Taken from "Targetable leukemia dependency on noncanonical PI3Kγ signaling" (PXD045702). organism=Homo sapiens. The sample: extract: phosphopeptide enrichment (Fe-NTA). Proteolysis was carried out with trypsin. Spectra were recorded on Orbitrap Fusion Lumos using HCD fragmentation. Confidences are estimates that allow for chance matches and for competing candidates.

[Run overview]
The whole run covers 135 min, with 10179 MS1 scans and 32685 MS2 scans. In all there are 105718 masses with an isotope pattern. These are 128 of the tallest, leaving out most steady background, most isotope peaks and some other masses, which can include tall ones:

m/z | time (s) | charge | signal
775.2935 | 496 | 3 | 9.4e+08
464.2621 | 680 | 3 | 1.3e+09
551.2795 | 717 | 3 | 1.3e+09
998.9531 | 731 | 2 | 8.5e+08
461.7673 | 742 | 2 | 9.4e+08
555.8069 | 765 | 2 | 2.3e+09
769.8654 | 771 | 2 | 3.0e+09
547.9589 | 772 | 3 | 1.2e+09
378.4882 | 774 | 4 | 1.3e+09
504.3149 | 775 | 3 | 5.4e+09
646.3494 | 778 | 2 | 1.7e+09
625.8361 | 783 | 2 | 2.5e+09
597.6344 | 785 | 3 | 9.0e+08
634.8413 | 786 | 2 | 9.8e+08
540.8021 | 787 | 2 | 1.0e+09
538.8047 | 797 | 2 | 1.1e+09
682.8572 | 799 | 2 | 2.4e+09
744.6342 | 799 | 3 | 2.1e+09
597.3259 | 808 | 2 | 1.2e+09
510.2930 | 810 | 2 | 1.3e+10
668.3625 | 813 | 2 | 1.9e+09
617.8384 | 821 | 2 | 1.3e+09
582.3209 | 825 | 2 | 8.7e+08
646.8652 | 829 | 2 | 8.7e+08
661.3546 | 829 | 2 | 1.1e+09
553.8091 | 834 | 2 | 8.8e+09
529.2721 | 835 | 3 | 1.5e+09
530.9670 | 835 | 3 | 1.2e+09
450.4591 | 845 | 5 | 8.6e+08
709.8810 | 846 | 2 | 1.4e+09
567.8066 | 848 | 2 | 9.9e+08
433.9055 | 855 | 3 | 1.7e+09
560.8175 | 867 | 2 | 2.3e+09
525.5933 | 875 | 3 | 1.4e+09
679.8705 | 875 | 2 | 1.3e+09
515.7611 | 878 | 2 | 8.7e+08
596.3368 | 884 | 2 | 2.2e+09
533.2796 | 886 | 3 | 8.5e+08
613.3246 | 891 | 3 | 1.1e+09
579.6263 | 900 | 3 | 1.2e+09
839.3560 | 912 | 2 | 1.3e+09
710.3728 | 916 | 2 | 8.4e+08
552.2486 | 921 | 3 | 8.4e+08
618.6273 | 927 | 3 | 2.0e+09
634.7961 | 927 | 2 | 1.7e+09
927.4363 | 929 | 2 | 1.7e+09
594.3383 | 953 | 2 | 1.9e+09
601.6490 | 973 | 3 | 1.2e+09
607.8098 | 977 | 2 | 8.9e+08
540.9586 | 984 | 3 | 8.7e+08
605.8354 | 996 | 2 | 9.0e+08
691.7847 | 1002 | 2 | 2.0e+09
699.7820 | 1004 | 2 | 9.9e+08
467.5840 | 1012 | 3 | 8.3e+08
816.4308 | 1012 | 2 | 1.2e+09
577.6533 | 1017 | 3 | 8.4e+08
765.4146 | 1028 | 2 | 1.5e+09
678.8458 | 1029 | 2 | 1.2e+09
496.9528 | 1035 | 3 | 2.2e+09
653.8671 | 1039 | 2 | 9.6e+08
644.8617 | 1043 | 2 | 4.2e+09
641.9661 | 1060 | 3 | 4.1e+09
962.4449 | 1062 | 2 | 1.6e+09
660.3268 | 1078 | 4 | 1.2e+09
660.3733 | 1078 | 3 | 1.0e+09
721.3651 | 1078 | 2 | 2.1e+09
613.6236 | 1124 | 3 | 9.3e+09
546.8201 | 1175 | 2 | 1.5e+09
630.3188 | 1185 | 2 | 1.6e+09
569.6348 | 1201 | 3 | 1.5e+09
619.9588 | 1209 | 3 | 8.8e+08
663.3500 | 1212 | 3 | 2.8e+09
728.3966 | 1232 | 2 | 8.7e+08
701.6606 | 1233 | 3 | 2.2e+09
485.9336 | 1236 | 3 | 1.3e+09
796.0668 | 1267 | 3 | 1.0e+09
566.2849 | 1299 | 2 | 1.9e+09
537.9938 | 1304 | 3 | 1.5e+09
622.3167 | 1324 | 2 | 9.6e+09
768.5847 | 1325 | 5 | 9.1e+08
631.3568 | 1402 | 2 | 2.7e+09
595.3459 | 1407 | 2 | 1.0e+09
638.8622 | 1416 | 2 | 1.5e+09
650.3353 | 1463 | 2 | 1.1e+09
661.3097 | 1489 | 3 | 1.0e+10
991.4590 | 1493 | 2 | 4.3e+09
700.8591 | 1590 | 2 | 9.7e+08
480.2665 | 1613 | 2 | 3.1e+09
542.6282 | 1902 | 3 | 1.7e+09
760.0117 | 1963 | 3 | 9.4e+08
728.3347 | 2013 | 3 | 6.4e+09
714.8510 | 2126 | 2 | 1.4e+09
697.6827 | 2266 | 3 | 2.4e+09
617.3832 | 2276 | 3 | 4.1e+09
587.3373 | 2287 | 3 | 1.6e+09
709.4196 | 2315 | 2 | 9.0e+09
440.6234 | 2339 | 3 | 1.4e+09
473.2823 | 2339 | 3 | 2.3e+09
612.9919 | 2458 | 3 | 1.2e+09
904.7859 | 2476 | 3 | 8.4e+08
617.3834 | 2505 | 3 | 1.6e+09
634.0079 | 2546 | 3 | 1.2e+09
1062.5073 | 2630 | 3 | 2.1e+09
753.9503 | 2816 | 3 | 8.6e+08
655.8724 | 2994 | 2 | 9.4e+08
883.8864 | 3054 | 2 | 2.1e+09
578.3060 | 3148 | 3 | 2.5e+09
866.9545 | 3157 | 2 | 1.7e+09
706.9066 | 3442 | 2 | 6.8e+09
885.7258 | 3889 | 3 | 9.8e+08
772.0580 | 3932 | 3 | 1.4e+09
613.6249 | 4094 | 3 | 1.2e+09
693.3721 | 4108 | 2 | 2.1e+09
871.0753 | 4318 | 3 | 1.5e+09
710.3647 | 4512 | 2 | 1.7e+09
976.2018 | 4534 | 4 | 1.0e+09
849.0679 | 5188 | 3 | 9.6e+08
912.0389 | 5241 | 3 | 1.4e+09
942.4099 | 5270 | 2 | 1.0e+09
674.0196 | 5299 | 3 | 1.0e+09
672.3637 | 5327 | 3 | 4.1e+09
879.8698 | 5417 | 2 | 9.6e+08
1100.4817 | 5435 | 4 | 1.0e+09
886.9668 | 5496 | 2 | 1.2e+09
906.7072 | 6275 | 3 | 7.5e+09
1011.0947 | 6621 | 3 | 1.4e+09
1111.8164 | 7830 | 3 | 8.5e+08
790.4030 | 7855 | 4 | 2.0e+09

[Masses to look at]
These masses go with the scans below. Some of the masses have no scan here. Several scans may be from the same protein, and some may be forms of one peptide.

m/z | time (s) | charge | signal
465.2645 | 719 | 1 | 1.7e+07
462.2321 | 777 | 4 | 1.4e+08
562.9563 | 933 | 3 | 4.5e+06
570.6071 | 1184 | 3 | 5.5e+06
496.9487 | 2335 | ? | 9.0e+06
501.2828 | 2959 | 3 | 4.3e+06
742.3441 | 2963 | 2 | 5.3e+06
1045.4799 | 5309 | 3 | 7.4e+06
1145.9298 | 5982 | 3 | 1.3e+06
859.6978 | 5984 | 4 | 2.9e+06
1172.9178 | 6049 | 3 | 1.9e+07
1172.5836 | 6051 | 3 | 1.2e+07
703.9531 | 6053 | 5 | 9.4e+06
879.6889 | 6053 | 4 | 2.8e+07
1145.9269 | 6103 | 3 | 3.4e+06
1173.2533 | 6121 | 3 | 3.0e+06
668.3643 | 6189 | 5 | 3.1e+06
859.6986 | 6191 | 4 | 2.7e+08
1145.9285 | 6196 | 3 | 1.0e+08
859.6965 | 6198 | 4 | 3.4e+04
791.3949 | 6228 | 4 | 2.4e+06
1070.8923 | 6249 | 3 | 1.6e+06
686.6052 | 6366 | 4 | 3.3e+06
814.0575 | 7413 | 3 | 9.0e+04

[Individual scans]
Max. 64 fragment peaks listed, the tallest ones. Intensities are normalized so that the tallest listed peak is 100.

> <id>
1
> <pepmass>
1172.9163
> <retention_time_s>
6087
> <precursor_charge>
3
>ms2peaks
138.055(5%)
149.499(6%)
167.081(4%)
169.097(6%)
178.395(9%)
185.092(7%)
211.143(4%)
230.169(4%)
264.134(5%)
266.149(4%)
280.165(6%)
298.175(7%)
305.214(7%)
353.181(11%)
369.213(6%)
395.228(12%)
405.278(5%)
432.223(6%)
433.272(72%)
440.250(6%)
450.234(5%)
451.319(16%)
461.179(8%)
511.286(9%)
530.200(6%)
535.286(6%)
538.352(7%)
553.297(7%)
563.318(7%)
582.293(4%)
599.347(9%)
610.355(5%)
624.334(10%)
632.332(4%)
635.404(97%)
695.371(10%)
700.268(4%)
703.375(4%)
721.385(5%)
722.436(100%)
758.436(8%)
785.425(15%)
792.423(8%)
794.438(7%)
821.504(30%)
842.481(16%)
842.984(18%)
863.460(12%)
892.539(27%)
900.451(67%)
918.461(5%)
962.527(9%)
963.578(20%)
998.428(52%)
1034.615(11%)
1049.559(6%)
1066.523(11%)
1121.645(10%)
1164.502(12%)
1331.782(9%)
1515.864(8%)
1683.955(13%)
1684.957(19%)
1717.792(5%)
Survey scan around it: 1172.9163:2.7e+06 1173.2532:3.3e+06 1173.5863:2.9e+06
Peaks accounted for:
451.32	y1+ +K[TMTpro]
538.35	y2+ +S
635.40	y3+ +P
722.44	y4+ +S
821.50	y5+ +V
892.54	y6+ +A
963.58	y7+ +A
1034.62	y8+ +A
1121.65	y9+ +S
1331.78	y11+ +PL
1515.86	y13+ +PS
758.44	y13++
1683.96	y15+ +PA
842.48	y15++
433.27	b1+ +[TMTpro]-Q
998.43	b5+
599.35	b3-H3PO4+
785.43	b4-H3PO4+
900.45	b5-H3PO4+
1164.50	b7-H3PO4+
405.28	a1+
167.08	internal-PS-H2O
169.10	internal-PA
185.09	internal-PS
211.14	internal-PL
266.15	internal-PAP
280.17	internal-TVP-H2O
298.18	internal-TVP
353.18	internal-PAPS
369.21	internal-TVPA
395.23	internal-PSPL
440.25	internal-PLSAA
450.23	internal-PAPSP
461.18	internal-PS[Phospho]PV
511.29	internal-PLSAAA
553.30	internal-PSPLSA
563.32	internal-PAPSPL
305.21	intact tag
842.98	y15++ isotope
1684.96	y15+ isotope
Proposed sequence: [TMTpro]-QPS[Phospho]WDPS[Phospho]PVSSTVPAPSPLSAAAVSPSK[TMTpro] as its M+1 isotope
How sure: probable
Competing matches: [TMTpro]-QPS[Phospho]WDPSPVS[Phospho]STVPAPSPLSAAAVSPSK[TMTpro] as its M+1 isotope, outside chance; [TMTpro]-QPS[Phospho]WDPSPVSS[Phospho]TVPAPSPLSAAAVSPSK[TMTpro] as its M+1 isotope, outside chance
From: Reticulon-4 (RTN4, Q9NQC3)

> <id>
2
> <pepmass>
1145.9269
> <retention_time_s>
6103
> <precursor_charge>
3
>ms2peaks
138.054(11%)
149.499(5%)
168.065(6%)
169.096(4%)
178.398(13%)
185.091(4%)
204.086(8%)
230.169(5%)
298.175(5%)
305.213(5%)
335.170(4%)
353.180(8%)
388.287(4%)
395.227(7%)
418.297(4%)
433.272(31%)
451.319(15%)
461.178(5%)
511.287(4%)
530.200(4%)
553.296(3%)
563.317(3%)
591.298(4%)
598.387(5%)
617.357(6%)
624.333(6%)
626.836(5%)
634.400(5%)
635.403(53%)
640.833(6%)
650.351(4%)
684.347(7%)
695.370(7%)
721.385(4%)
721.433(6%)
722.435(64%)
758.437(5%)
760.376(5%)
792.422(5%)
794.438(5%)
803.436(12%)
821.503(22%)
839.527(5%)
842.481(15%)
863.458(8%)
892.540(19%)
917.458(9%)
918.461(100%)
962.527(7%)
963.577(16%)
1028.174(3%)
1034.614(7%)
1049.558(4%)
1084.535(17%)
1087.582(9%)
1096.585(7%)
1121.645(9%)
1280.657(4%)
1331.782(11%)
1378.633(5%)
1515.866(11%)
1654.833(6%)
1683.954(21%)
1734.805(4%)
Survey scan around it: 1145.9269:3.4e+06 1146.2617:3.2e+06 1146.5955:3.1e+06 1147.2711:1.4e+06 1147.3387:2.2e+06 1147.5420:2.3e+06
Peaks accounted for:
451.32	y1+ +K[TMTpro]
635.40	y3+ +PS
722.44	y4+ +S
821.50	y5+ +V
892.54	y6+ +A
963.58	y7+ +A
1034.61	y8+ +A
1121.65	y9+ +S
1331.78	y11+ +PL
1515.87	y13+ +PS
758.44	y13++
1683.95	y15+ +PA
842.48	y15++
433.27	b1+ +[TMTpro]-Q
617.36	b3+ +PS
803.44	b4+ +W
918.46	b5+ +D
1378.63	b9+
1084.54	b7-H3PO4+
1280.66	b9-H3PO4+
1654.83	b13-H3PO4+
1734.81	b13-H2O+
169.10	internal-PA
185.09	internal-PS
298.18	internal-TVP
353.18	internal-PAPS
395.23	internal-PSPL
461.18	internal-PS[Phospho]PV
511.29	internal-PLSAAA
553.30	internal-PSPLSA
563.32	internal-PAPSPL
305.21	intact tag
Proposed sequence: [TMTpro]-QPSWDPS[Phospho]PVSSTVPAPSPLSAAAVSPSK[TMTpro]
How sure: secure
From: Reticulon-4 (RTN4, Q9NQC3)

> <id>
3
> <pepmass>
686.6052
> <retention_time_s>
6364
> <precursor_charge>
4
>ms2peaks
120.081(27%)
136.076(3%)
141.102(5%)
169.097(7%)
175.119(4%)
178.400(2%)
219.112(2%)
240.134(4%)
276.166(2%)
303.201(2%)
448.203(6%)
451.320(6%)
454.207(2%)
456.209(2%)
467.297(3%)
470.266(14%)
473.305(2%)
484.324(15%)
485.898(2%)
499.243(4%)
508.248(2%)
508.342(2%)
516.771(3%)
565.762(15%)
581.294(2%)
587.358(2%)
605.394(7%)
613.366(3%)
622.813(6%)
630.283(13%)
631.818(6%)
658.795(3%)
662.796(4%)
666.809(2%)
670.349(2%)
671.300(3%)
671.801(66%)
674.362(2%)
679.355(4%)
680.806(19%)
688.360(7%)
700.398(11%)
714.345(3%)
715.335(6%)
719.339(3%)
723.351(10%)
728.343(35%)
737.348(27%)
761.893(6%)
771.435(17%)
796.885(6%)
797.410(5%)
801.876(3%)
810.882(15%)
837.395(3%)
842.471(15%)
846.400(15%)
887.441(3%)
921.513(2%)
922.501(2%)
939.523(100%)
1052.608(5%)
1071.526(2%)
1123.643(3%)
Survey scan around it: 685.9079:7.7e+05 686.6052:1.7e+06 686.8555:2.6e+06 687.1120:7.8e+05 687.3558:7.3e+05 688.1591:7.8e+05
Peaks accounted for:
175.12	y1+ +R
484.32	y4+ +PVI
613.37	y5+ +E
700.40	y6+ +S
771.44	y7+ +A
842.47	y8+ +A
939.52	y9+ +P
470.27	y9++
1052.61	y10+ +L
1123.64	y11+ +A
508.25	b7++
565.76	b8++ +D
630.28	b9++ +E
680.81	b10++ +T
737.35	b11++ +L
810.88	b12++ +F
846.40	b13++ +A
467.30	y4-NH3+
921.51	y9-H2O+
922.50	y9-NH3+
587.36	b3-H2O+
499.24	b7-H2O++
516.77	b8-H3PO4++
581.29	b9-H3PO4++
631.82	b10-H3PO4++
671.80	b10-H2O++
688.36	b11-H3PO4++
728.34	b11-H2O++
761.89	b12-H3PO4++
801.88	b12-H2O++
797.41	b13-H3PO4++
837.40	b13-H2O++
141.10	internal-PA-CO
169.10	internal-PA
219.11	internal-FA
240.13	internal-PAA
456.21	internal-PAASE
120.08	immonium F
Proposed sequence: [TMTpro]-RGSSGS[Phospho]VDETLFALPAASEPVIR
How sure: outside chance
Competing matches: [TMTpro]-RGSS[Phospho]GSVDETLFALPAASEPVIR, outside chance; [TMTpro]-RGS[Phospho]SGSVDETLFALPAASEPVIR, outside chance
From: Reticulon-4 (RTN4, Q9NQC3)

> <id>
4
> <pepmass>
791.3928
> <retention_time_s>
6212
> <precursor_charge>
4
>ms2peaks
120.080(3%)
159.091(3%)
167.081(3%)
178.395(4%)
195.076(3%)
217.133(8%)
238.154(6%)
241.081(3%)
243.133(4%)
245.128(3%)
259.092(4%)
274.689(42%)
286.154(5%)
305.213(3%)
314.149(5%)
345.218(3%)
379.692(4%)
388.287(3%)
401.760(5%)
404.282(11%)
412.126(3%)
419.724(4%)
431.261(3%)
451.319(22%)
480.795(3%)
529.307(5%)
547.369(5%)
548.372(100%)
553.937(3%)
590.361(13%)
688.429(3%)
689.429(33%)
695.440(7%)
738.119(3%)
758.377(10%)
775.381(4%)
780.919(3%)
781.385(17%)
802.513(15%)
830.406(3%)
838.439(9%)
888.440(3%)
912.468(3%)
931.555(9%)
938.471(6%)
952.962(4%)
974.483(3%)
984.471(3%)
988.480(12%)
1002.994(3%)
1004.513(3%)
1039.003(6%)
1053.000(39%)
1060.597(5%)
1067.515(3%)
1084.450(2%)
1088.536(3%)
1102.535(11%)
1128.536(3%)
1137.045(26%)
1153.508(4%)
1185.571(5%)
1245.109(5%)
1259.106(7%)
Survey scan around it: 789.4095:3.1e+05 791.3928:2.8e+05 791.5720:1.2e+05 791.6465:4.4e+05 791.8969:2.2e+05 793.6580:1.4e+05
Peaks accounted for:
451.32	y1+ +K[TMTpro]
548.37	y2+ +P
274.69	y2++
695.44	y3+ +F
404.28	b1+ +[TMTpro]-V
590.36	b2+ +W
689.43	b3+ +V
802.51	b4+ +L
931.56	b5+ +E
1060.60	b6+ +E
888.44	b12++
952.96	b13++ +E
988.48	b14++ +A
1053.00	b15++ +E
1102.54	b16++ +V
431.26	y5-H3PO4++
480.80	y6-H3PO4++
938.47	y14-H3PO4++
1002.99	y15-H3PO4++
1067.52	y16-H3PO4++
1137.05	b17-H3PO4++
1185.57	b18-H3PO4++
1259.11	b19-H3PO4++
217.13	internal-PF-CO
241.08	internal-EE-H2O
243.13	internal-LE
245.13	internal-PF
259.09	internal-EE
286.15	internal-WV
412.13	internal-S[Phospho]PF
120.08	immonium F
159.09	immonium W
305.21	intact tag
Proposed sequence: [TMTpro]-VWVLEEEGDEEREAEVS[Phospho]PFPK[TMTpro]
How sure: secure
From: Apolipoprotein B receptor (APOBR, Q0VD83)

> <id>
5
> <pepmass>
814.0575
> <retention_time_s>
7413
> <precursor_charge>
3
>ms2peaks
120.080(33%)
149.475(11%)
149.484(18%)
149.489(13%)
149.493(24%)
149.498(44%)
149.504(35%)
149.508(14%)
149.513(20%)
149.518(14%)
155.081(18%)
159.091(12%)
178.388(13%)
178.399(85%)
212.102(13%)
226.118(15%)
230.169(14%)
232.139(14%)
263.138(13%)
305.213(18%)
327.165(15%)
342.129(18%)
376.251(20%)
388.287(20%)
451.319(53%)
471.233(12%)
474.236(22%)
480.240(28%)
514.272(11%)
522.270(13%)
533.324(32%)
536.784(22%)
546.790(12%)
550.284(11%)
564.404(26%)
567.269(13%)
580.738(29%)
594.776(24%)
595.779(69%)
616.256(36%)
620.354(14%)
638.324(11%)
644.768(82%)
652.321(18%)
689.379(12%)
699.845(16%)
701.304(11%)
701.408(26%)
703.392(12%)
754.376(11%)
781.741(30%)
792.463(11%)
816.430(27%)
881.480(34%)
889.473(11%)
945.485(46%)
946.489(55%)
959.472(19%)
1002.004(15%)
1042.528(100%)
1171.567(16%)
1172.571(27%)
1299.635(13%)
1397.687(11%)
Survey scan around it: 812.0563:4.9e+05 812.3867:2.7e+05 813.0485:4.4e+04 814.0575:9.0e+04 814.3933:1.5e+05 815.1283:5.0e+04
Peaks accounted for:
232.14	y2+ +GR
701.41	y6+
816.43	y7+ +D
945.49	y8+ +E
1042.53	y9+ +P
1171.57	y10+ +E
1299.64	y12+ +GA
376.25	b1+ +[TMTpro]-A
159.09	immonium W
305.21	intact tag
946.49	y8+ isotope
1172.57	y10+ isotope
Proposed sequence: [TMTpro]-AWGT[Phospho]WGPGAEPEDWGILGR as its M+1 isotope
How sure: favoured
From: Apolipoprotein B receptor (APOBR, Q0VD83), if the peptide is right

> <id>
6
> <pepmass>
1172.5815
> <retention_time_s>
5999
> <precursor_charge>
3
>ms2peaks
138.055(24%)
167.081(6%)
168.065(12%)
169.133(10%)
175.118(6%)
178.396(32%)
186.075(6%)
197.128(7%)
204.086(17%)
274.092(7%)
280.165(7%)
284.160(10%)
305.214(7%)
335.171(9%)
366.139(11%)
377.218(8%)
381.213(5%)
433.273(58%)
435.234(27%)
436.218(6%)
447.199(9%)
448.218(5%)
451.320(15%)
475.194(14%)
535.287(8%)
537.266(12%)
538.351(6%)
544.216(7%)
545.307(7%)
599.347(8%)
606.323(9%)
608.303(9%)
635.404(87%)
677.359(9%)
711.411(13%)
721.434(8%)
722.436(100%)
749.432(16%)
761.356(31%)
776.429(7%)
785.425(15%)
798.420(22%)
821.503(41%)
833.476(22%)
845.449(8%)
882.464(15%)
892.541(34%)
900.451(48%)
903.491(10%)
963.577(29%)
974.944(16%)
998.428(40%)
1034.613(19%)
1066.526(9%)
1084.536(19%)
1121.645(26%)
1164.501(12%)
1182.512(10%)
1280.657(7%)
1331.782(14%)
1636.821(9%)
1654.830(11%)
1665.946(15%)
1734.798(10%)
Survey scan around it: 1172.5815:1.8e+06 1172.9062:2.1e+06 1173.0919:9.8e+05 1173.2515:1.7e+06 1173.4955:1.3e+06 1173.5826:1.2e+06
Compared with scan 2, this peptide measures about 79.96 Da heavier. Recurring here: that scan's y3+, y4+, y5+, y6+, y7+, y8+, y9+ and y11+. Shifted by that mass, divided by the ion's charge: scan 2's b5+ to 998.43, y13++ to 798.42, y15++ to 882.46.
Peaks accounted for:
451.32	y1+ +K[TMTpro]
538.35	y2+ +S
635.40	y3+ +P
722.44	y4+ +S
821.50	y5+ +V
892.54	y6+ +A
963.58	y7+ +A
1034.61	y8+ +A
1121.65	y9+ +S
1331.78	y11+ +PL
798.42	y13++ +PS[Phospho]
882.46	y15++ +PA
433.27	b1+ +[TMTpro]-Q
998.43	b5+
1182.51	b7+ +PS
749.43	y13-H3PO4++
1665.95	y15-H3PO4+
833.48	y15-H3PO4++
599.35	b3-H3PO4+
785.43	b4-H3PO4+
900.45	b5-H3PO4+
1084.54	b7-H3PO4+
1164.50	b7-H2O+
1280.66	b9-H3PO4+
1654.83	b13-H3PO4+
1734.80	b13-H2O+
169.13	internal-PV-CO
197.13	internal-PV
284.16	internal-SPV
381.21	internal-PSPV
475.19	internal-PS[Phospho]PL
305.21	intact tag
Proposed sequence: [TMTpro]-QPS[Phospho]WDPSPVSSTVPAPS[Phospho]PLSAAAVSPSK[TMTpro]
How sure: secure
From: Reticulon-4 (RTN4, Q9NQC3)

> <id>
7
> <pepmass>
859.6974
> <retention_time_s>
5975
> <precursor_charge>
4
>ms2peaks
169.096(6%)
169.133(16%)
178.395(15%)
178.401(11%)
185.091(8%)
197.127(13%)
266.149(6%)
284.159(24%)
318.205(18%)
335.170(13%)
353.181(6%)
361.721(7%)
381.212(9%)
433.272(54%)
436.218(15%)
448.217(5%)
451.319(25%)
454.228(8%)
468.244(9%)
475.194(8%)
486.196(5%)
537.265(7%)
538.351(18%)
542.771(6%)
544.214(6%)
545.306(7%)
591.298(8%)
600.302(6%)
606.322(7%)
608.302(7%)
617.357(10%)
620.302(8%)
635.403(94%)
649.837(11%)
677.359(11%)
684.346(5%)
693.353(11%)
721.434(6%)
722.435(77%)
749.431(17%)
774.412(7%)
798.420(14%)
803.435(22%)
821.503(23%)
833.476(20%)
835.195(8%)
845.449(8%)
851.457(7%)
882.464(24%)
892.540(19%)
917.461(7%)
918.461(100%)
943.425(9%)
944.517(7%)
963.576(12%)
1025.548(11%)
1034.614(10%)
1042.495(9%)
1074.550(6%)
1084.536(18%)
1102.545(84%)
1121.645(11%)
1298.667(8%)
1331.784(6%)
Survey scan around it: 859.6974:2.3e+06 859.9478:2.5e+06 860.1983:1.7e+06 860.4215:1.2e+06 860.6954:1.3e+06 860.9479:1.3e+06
Same neutral mass as scan 2, in a different charge state, but 2 min earlier. A modification may sit on another residue here, which would move the fragments between the two sites. Recurring here: scan 2's y3+, y4+, y5+, y6+, y7+, y8+, y9+ and y11+.
Peaks accounted for:
451.32	y1+ +K[TMTpro]
538.35	y2+ +S
635.40	y3+ +P
318.21	y3++
722.44	y4+ +S
361.72	y4++
821.50	y5+ +V
892.54	y6+ +A
963.58	y7+ +A
1034.61	y8+ +A
1121.65	y9+ +S
1331.78	y11+ +PL
798.42	y13++ +PS[Phospho]
882.46	y15++ +PA
433.27	b1+ +[TMTpro]-Q
617.36	b3+ +PS
803.44	b4+ +W
918.46	b5+ +D
1102.55	b7+ +PS
1298.67	b9+ +PV
749.43	y13-H3PO4++
833.48	y15-H3PO4++
1084.54	b7-H2O+
1074.55	a7+
835.20	parent-H3PO4++++
169.10	internal-PA
169.13	internal-PV-CO
185.09	internal-PS
197.13	internal-PV
266.15	internal-PAP
284.16	internal-SPV
381.21	internal-PSPV
468.24	internal-PSPVS
475.19	internal-PS[Phospho]PL
486.20	internal-PSWD
Proposed sequence: [TMTpro]-QPSWDPSPVSSTVPAPS[Phospho]PLSAAAVSPSK[TMTpro]
How sure: secure
From: Reticulon-4 (RTN4, Q9NQC3)

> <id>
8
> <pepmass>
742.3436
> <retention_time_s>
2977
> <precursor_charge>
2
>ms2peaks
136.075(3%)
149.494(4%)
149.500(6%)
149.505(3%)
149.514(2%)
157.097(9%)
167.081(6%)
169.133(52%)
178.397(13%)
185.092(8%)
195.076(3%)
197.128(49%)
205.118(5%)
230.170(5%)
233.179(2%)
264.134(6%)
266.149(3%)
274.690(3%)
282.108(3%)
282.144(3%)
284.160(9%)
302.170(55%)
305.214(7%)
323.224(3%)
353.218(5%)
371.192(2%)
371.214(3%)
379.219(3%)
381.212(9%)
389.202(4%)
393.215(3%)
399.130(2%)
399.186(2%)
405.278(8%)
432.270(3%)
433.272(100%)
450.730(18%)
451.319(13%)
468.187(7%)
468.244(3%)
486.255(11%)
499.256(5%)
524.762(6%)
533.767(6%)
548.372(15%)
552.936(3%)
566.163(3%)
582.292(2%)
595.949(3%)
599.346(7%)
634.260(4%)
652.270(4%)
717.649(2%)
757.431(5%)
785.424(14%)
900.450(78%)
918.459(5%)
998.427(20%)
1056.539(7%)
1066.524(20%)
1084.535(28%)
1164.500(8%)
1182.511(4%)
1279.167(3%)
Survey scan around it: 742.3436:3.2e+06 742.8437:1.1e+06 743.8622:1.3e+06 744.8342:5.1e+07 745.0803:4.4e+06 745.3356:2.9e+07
Compared with scan 6, the neutral mass is about 2032.05 Da lighter. Shared peaks include that scan's b1+, b5+ and b7+.
Peaks accounted for:
205.12	y2+ +VS
302.17	y3+ +P
389.20	y4+ +S
486.26	y5+ +P
433.27	b1+ +[TMTpro]-Q
998.43	b5+
1182.51	b7+ +PS
284.16	y3-H2O+
371.19	y4-H2O+
468.24	y5-H2O+
599.35	b3-H3PO4+
785.42	b4-H3PO4+
900.45	b5-H3PO4+
1084.54	b7-H3PO4+
1164.50	b7-H2O+
405.28	a1+
157.10	internal-PS-CO
167.08	internal-PS-H2O
169.13	internal-PV-CO
185.09	internal-PS
197.13	internal-PV
264.13	internal-PSP-H2O
282.14	internal-PSP
381.21	internal-PSPV
566.16	internal-PS[Phospho]WD
305.21	intact tag
Proposed sequence: [TMTpro]-QPS[Phospho]WDPSPVS
How sure: secure
From: Reticulon-4 (RTN4, Q9NQC3)

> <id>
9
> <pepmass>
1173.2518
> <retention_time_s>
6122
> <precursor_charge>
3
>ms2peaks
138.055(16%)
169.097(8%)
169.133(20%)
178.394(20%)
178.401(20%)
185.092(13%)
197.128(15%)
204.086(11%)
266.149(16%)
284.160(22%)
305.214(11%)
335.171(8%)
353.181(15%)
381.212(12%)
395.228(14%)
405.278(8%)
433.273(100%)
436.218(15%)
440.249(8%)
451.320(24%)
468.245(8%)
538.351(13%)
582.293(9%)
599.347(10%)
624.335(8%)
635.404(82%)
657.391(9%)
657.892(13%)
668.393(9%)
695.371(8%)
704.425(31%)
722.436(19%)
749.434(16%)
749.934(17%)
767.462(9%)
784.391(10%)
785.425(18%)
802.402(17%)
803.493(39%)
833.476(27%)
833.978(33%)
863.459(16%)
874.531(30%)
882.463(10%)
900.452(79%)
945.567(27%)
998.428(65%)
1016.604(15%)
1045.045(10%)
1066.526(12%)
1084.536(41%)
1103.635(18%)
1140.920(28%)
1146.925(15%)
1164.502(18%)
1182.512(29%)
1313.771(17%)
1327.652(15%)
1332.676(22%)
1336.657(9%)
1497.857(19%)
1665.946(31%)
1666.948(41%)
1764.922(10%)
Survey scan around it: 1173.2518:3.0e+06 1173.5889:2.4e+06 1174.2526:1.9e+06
Peaks accounted for:
451.32	y1+ +K[TMTpro]
538.35	y2+ +S
635.40	y3+ +P
802.40	y4+ +S[Phospho]
882.46	y15++
433.27	b1+ +[TMTpro]-Q
998.43	b5+
1182.51	b7+ +PS
704.43	y4-H3PO4+
784.39	y4-H2O+
803.49	y5-H3PO4+
874.53	y6-H3PO4+
945.57	y7-H3PO4+
1016.60	y8-H3PO4+
1103.64	y9-H3PO4+
1313.77	y11-H3PO4+
657.39	y11-H3PO4++
1497.86	y13-H3PO4+
749.43	y13-H3PO4++
1665.95	y15-H3PO4+
833.48	y15-H3PO4++
599.35	b3-H3PO4+
785.43	b4-H3PO4+
900.45	b5-H3PO4+
1084.54	b7-H3PO4+
1164.50	b7-H2O+
405.28	a1+
169.10	internal-PA
169.13	internal-PV-CO
185.09	internal-PS
197.13	internal-PV
266.15	internal-PAP
284.16	internal-SPV
353.18	internal-PAPS
381.21	internal-PSPV
395.23	internal-PSPL
440.25	internal-PLSAA
468.25	internal-PSPVS
305.21	intact tag
657.89	y11-H3PO4++ isotope
749.93	y13-H3PO4++ isotope
833.98	y15-H3PO4++ isotope
1666.95	y15-H3PO4+ isotope
Proposed sequence: [TMTpro]-QPS[Phospho]WDPSPVSSTVPAPSPLSAAAVS[Phospho]PSK[TMTpro] as its M+2 isotope
How sure: secure
From: Reticulon-4 (RTN4, Q9NQC3)

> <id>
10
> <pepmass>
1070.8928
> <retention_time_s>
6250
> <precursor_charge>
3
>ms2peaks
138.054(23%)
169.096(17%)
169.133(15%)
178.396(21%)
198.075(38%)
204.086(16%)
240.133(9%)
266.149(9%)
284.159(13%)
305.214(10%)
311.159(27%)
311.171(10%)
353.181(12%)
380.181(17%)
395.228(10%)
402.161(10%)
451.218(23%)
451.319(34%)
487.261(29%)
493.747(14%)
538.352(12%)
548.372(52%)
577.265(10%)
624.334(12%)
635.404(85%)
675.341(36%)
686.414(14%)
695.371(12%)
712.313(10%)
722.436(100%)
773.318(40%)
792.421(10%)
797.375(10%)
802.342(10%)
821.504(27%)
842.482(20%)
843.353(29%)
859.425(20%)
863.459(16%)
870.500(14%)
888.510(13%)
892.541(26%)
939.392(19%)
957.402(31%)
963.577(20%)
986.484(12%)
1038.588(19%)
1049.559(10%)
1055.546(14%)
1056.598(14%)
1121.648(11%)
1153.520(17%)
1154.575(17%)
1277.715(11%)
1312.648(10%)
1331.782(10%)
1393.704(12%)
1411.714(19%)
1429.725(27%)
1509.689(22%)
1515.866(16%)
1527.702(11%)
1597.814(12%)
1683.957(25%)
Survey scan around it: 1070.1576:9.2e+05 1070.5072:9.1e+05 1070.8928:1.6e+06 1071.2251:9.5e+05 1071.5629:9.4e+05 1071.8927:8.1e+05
Compared with scan 2, this peptide measures about 225.10 Da lighter. Recurring here: scan 2's y5+, y6+, y7+, y9+, y11+, y13+, y15+ and y15++. Shifted by that mass: scan 2's b9+ to 1153.52 (b7+ here).
Peaks accounted for:
451.32	y1+ +K[TMTpro]
538.35	y2+ +S
635.40	y3+ +P
722.44	y4+ +S
821.50	y5+ +V
892.54	y6+ +A
963.58	y7+ +A
1121.65	y9+ +SA
1331.78	y11+ +PL
1515.87	y13+ +PS
1683.96	y15+ +PA
842.48	y15++
773.32	b3+ +[TMTpro]-S[Phospho]WD
957.40	b5+ +PS
1153.52	b7+ +PV
1527.70	b11+
675.34	b3-H3PO4+
859.43	b5-H3PO4+
939.39	b5-H2O+
1055.55	b7-H3PO4+
1429.73	b11-H3PO4+
1509.69	b11-H2O+
1597.81	b13-H3PO4+
169.10	internal-PA
266.15	internal-PAP
284.16	internal-SPV
353.18	internal-PAPS
395.23	internal-PSPL
305.21	intact tag
Proposed sequence: [TMTpro]-S[Phospho]WDPSPVSSTVPAPSPLSAAAVSPSK[TMTpro]
How sure: secure
From: Reticulon-4 (RTN4, Q9NQC3)

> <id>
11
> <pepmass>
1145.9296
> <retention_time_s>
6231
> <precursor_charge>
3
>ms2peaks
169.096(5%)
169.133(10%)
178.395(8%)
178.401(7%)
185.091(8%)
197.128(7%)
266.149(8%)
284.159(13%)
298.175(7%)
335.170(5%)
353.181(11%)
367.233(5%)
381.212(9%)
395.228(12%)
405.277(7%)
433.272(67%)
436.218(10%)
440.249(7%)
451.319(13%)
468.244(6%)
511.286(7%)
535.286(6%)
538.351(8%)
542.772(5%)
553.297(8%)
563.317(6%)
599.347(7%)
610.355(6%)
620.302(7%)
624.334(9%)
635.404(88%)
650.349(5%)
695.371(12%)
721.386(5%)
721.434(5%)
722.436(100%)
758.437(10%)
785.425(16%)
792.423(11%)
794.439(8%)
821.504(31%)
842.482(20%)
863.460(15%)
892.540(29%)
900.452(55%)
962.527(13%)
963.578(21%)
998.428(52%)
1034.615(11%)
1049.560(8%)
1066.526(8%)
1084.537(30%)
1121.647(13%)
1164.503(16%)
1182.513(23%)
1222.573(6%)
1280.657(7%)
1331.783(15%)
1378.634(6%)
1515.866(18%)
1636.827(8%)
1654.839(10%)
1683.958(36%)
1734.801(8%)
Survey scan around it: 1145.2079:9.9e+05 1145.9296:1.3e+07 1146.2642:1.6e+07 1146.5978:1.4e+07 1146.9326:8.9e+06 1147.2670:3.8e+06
The same neutral mass as scan 7, in a different charge state, but 4 min later. A modification may sit on another residue here, which would move the fragments between the two sites. Shared peaks include scan 7's y3+, y4+, y5+, y6+, y7+, y8+, y9+ and y11+.
Peaks accounted for:
451.32	y1+ +K[TMTpro]
538.35	y2+ +S
635.40	y3+ +P
722.44	y4+ +S
821.50	y5+ +V
892.54	y6+ +A
963.58	y7+ +A
1034.62	y8+ +A
1121.65	y9+ +S
1331.78	y11+ +PL
1515.87	y13+ +PS
758.44	y13++
1683.96	y15+ +PA
842.48	y15++
433.27	b1+ +[TMTpro]-Q
998.43	b5+
1182.51	b7+ +PS
1378.63	b9+ +PV
599.35	b3-H3PO4+
785.43	b4-H3PO4+
900.45	b5-H3PO4+
1084.54	b7-H3PO4+
1164.50	b7-H2O+
1280.66	b9-H3PO4+
1654.84	b13-H3PO4+
1734.80	b13-H2O+
405.28	a1+
169.10	internal-PA
169.13	internal-PV-CO
185.09	internal-PS
197.13	internal-PV
266.15	internal-PAP
284.16	internal-SPV
298.18	internal-TVP
353.18	internal-PAPS
381.21	internal-PSPV
395.23	internal-PSPL
440.25	internal-PLSAA
468.24	internal-PSPVS
511.29	internal-PLSAAA
553.30	internal-PSPLSA
563.32	internal-PAPSPL
Proposed sequence: [TMTpro]-QPS[Phospho]WDPSPVSSTVPAPSPLSAAAVSPSK[TMTpro]
How sure: secure
From: Reticulon-4 (RTN4, Q9NQC3)

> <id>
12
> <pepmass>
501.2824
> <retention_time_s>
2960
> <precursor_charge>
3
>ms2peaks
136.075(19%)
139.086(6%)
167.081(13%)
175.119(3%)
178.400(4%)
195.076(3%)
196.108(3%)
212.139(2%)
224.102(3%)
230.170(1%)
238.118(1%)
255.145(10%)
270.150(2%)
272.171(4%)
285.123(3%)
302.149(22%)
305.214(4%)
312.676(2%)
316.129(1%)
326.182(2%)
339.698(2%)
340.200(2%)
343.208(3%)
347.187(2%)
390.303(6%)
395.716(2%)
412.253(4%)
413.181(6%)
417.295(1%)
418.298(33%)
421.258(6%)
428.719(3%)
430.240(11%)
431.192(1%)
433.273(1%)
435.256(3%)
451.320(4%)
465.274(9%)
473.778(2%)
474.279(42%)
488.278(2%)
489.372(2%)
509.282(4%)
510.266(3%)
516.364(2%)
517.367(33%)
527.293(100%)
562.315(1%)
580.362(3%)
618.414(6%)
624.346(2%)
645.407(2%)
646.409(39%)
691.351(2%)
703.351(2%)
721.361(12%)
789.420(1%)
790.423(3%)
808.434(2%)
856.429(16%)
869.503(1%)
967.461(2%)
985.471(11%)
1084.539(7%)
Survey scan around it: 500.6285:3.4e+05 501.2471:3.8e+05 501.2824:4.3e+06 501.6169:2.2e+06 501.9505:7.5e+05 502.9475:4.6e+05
Peaks accounted for:
175.12	y1+ +R
272.17	y2+ +P
343.21	y3+ +A
430.24	y4+ +S
527.29	y5+ +P
624.35	y6+ +P
312.68	y6++
347.19	y7++ +S[Dehydrated]
856.43	y8+ +Y
428.72	y8++
985.47	y9+ +E
1084.54	y10+ +V
418.30	b1+ +[TMTpro]-I
517.37	b2+ +V
646.41	b3+ +E
255.15	y2-NH3+
326.18	y3-NH3+
509.28	y5-H2O+
510.27	y5-NH3+
967.46	y9-H2O+
390.30	a1+
489.37	a2+
618.41	a3+
139.09	internal-S[Dehydrated]P-CO
167.08	internal-S[Dehydrated]P
136.08	immonium Y
305.21	intact tag
Proposed sequence: [TMTpro]-IVEYS[Dehydrated]PPSAPR
How sure: probable
From: Bromodomain-containing protein 1 (BRD1, O95696)

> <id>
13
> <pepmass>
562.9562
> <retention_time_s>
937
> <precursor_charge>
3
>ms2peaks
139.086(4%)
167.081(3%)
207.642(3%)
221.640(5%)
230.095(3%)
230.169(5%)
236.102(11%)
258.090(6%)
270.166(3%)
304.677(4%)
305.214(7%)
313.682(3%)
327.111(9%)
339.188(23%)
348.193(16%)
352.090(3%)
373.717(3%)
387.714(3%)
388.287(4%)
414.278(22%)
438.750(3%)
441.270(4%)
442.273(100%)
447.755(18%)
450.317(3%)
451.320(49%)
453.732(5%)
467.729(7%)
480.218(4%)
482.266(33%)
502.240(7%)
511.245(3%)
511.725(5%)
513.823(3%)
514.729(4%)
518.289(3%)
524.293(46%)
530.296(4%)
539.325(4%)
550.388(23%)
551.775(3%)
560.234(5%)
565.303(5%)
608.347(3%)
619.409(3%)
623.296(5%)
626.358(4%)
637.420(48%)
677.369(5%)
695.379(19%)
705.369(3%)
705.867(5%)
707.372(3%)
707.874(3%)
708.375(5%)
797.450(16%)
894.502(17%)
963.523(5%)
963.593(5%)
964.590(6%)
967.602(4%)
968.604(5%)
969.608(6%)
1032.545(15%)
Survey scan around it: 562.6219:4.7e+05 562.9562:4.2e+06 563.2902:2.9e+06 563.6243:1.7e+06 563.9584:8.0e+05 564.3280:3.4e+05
Peaks accounted for:
451.32	y1+ +K[TMTpro]
550.39	y2+ +V
637.42	y3+ +S
797.45	y4+ +C[Carbamidomethyl]
894.50	y5+ +P
447.76	y5++
623.30	y8++ +PSS[Phospho]
442.27	b1+ +[TMTpro]-H
221.64	b1++
539.33	b2+ +P
270.17	b2++
626.36	b3+ +S
313.68	b3++
619.41	y3-H2O+
438.75	y5-H2O++
963.52	y6-H3PO4+
482.27	y6-H3PO4++
608.35	b3-H2O+
304.68	b3-H2O++
695.38	b4-H3PO4+
348.19	b4-H3PO4++
560.23	b7-H2O++
414.28	a1+
530.30	parent-H3PO4+++
230.10	internal-PC[Carbamidomethyl]-CO
258.09	internal-PC[Carbamidomethyl]
352.09	internal-PSS[Phospho]
305.21	intact tag
Proposed sequence: [TMTpro]-HPSS[Phospho]PC[Carbamidomethyl]SVK[TMTpro]
How sure: secure
From: Bromodomain-containing protein 1 (BRD1, O95696)

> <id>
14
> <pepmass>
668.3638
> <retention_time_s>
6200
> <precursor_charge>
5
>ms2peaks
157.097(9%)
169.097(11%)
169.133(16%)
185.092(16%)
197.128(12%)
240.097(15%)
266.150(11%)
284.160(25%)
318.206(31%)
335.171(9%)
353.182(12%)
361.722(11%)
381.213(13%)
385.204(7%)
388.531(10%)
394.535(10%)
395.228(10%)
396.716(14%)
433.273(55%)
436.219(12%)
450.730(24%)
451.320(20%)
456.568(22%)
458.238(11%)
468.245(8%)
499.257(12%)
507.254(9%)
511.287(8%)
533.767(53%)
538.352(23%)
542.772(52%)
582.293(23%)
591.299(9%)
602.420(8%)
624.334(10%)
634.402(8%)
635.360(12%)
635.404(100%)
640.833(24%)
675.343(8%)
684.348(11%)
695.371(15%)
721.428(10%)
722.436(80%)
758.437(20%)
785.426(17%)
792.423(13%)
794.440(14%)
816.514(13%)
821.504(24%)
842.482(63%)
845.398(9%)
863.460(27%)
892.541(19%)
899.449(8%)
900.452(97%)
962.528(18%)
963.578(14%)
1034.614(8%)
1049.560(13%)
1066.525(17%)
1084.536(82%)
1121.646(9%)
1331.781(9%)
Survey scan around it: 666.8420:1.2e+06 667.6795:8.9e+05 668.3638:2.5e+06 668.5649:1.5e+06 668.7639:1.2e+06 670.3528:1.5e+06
Compared with scan 2, this peptide measures about 97.98 Da lighter. Shared peaks include scan 2's y5+, y6+, y7+, y8+, y9+, y11+, y13++ and y15++.
Peaks accounted for:
451.32	y1+ +K[TMTpro]
538.35	y2+ +S
635.40	y3+ +P
318.21	y3++
722.44	y4+ +S
361.72	y4++
821.50	y5+ +V
892.54	y6+ +A
963.58	y7+ +A
1034.61	y8+ +A
1121.65	y9+ +S
1331.78	y11+ +PL
758.44	y13++ +PS
842.48	y15++ +PA
433.27	b1+ +[TMTpro]-Q
785.43	b4+ +PS[Dehydrated]W
900.45	b5+ +D
1084.54	b7+ +PS
1066.53	b7-H2O+
157.10	internal-PS-CO
169.10	internal-PA
169.13	internal-PV-CO
185.09	internal-PS
197.13	internal-PV
266.15	internal-PAP
284.16	internal-SPV
353.18	internal-PAPS
381.21	internal-PSPV
395.23	internal-PSPL
468.25	internal-PSPVS
511.29	internal-PLSAAA
Proposed sequence: [TMTpro]-QPS[Dehydrated]WDPSPVSSTVPAPSPLSAAAVSPSK[TMTpro]
How sure: probable
From: Reticulon-4 (RTN4, Q9NQC3)

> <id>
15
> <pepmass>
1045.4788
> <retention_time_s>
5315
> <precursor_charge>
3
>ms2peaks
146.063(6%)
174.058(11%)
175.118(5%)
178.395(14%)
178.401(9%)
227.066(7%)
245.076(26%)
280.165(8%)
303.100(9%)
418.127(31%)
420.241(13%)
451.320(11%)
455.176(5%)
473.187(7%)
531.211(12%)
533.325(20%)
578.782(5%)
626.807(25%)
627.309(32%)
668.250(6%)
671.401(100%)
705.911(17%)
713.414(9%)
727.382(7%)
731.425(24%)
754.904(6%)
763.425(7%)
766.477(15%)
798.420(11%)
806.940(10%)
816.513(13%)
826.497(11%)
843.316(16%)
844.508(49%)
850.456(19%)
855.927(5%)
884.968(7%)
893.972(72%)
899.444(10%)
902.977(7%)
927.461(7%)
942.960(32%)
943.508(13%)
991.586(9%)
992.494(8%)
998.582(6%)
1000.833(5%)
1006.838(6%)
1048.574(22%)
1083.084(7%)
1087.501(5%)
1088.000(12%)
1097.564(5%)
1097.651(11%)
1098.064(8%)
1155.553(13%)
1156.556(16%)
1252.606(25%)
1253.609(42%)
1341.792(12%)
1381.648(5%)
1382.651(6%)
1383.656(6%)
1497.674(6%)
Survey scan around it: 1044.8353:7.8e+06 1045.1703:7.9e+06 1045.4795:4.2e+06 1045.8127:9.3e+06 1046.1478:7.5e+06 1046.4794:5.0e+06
Peaks accounted for:
451.32	y1+ +K[TMTpro]
766.48	y4+ +PAF
991.59	y6+ +PQ
1341.79	y9+ +PPR
671.40	y9++
754.90	y10++ +S[Phospho]
855.93	y12++ +SD
899.44	y13++ +S
942.96	y14++ +S
992.49	y15++ +V
1097.56	y17++ +PL
174.06	b1+ +[Acetyl]-M
303.10	b2+ +E
418.13	b3+ +D
531.21	b4+ +L
705.91	y10-H3PO4++
763.43	y11-H3PO4++
806.94	y12-H3PO4++
850.46	y13-H3PO4++
893.97	y14-H3PO4++
943.51	y15-H3PO4++
1048.57	y17-H3PO4++
1253.61	y20-H3PO4++
843.32	b7-H3PO4+
146.06	a1+
227.07	internal-ED-H2O
245.08	internal-ED
473.19	internal-EDLD
1098.06	y17++ isotope
Proposed sequence: [Acetyl]-MEDLDQS[Phospho]PLVSSSDS[Phospho]PPRPQPAFK[TMTpro]
How sure: secure
From: Reticulon-4 (RTN4, Q9NQC3)

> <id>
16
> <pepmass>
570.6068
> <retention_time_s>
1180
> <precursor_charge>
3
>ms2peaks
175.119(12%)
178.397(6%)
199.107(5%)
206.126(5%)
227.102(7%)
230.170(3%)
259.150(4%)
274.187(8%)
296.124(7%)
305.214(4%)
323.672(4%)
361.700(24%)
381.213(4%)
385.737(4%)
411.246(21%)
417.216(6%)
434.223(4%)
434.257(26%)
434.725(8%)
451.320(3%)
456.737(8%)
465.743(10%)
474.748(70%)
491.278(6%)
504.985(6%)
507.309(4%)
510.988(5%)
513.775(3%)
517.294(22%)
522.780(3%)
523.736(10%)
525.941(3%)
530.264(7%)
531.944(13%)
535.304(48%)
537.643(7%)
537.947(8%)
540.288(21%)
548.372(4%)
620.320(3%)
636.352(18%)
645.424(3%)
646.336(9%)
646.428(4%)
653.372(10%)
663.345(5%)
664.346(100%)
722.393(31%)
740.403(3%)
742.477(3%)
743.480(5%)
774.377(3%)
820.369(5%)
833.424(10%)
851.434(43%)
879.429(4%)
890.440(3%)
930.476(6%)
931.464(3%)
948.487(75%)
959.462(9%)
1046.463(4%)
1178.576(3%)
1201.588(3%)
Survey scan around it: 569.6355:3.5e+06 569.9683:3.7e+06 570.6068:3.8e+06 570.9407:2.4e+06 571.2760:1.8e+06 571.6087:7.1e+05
Peaks accounted for:
175.12	y1+ +R
274.19	y2+ +V
411.25	y3+ +H
206.13	y3++
540.29	y4+ +E
653.37	y5+ +L
820.37	y6+ +S[Phospho]
1046.46	y8+ +PE
523.74	y8++
434.26	b1+ +[TMTpro]-E
535.30	b2+ +T
664.35	b3+ +E
890.44	b5+ +PE
722.39	y6-H3PO4+
361.70	y6-H3PO4++
851.43	y7-H3PO4+
948.49	y8-H3PO4+
474.75	y8-H3PO4++
1178.58	y10-H3PO4+
517.29	b2-H2O+
646.34	b3-H2O+
959.46	b6-H3PO4+
1201.59	b8-H3PO4+
507.31	a2+
636.35	a3+
537.95	parent-H3PO4+++
199.11	internal-EP-CO
227.10	internal-EP
305.21	intact tag
Proposed sequence: [TMTpro]-ETEPES[Phospho]LEHVR
How sure: secure
From: Apolipoprotein B receptor (APOBR, Q0VD83)

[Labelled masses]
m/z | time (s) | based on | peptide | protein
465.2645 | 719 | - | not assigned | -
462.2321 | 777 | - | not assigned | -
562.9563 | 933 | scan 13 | [TMTpro]-HPSS[Phospho]PC[Carbamidomethyl]SVK[TMTpro] | BRD1
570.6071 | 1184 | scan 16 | [TMTpro]-ETEPES[Phospho]LEHVR | APOBR
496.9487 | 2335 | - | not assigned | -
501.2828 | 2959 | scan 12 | [TMTpro]-IVEYS[Dehydrated]PPSAPR | BRD1
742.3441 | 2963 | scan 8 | [TMTpro]-QPS[Phospho]WDPSPVS | RTN4
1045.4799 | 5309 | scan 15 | [Acetyl]-MEDLDQS[Phospho]PLVSSSDS[Phospho]PPRPQPAFK[TMTpro] | RTN4
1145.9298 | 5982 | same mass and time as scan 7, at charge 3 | [TMTpro]-QPSWDPSPVSSTVPAPS[Phospho]PLSAAAVSPSK[TMTpro] | RTN4
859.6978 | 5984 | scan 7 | [TMTpro]-QPSWDPSPVSSTVPAPS[Phospho]PLSAAAVSPSK[TMTpro] | RTN4
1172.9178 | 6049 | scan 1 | [TMTpro]-QPS[Phospho]WDPS[Phospho]PVSSTVPAPSPLSAAAVSPSK[TMTpro] as its M+1 isotope (site uncertain) | RTN4
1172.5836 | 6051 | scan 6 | [TMTpro]-QPS[Phospho]WDPSPVSSTVPAPS[Phospho]PLSAAAVSPSK[TMTpro] | RTN4
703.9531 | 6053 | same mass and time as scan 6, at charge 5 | [TMTpro]-QPS[Phospho]WDPSPVSSTVPAPS[Phospho]PLSAAAVSPSK[TMTpro] | RTN4
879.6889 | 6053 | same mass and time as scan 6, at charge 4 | [TMTpro]-QPS[Phospho]WDPSPVSSTVPAPS[Phospho]PLSAAAVSPSK[TMTpro] | RTN4
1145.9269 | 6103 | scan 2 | [TMTpro]-QPSWDPS[Phospho]PVSSTVPAPSPLSAAAVSPSK[TMTpro] | RTN4
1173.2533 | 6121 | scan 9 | [TMTpro]-QPS[Phospho]WDPSPVSSTVPAPSPLSAAAVS[Phospho]PSK[TMTpro] as its M+2 isotope | RTN4
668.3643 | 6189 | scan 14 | [TMTpro]-QPS[Dehydrated]WDPSPVSSTVPAPSPLSAAAVSPSK[TMTpro] | RTN4
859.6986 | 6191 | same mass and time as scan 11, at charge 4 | [TMTpro]-QPS[Phospho]WDPSPVSSTVPAPSPLSAAAVSPSK[TMTpro] | RTN4
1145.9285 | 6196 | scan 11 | [TMTpro]-QPS[Phospho]WDPSPVSSTVPAPSPLSAAAVSPSK[TMTpro] | RTN4
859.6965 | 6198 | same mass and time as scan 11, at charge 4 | [TMTpro]-QPS[Phospho]WDPSPVSSTVPAPSPLSAAAVSPSK[TMTpro] | RTN4
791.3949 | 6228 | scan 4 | [TMTpro]-VWVLEEEGDEEREAEVS[Phospho]PFPK[TMTpro] | APOBR
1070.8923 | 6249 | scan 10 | [TMTpro]-S[Phospho]WDPSPVSSTVPAPSPLSAAAVSPSK[TMTpro] | RTN4
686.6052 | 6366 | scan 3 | [TMTpro]-RGSSGS[Phospho]VDETLFALPAASEPVIR (site uncertain) | RTN4
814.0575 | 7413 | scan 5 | [TMTpro]-AWGT[Phospho]WGPGAEPEDWGILGR as its M+1 isotope (uncertain) | APOBR, if the peptide is right

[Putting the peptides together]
- Scans 1, 2, 3, 6, 7, 8, 9, 10, 11, 14 and 15: 5 peptides of Reticulon-4 (RTN4, Q9NQC3). These scans cover residues 1-24, 105-132 and 179-201 of its 1192 residues.
- Scans 4 and 16: 2 peptides of Apolipoprotein B receptor (APOBR, Q0VD83). These scans cover residues 406-426 and 934-944 of its 1097 residues. Scan 5 may belong here too.
- Scans 12 and 13: 2 peptides of Bromodomain-containing protein 1 (BRD1, O95696). These scans cover residues 15-23 and 124-134 of its 1058 residues.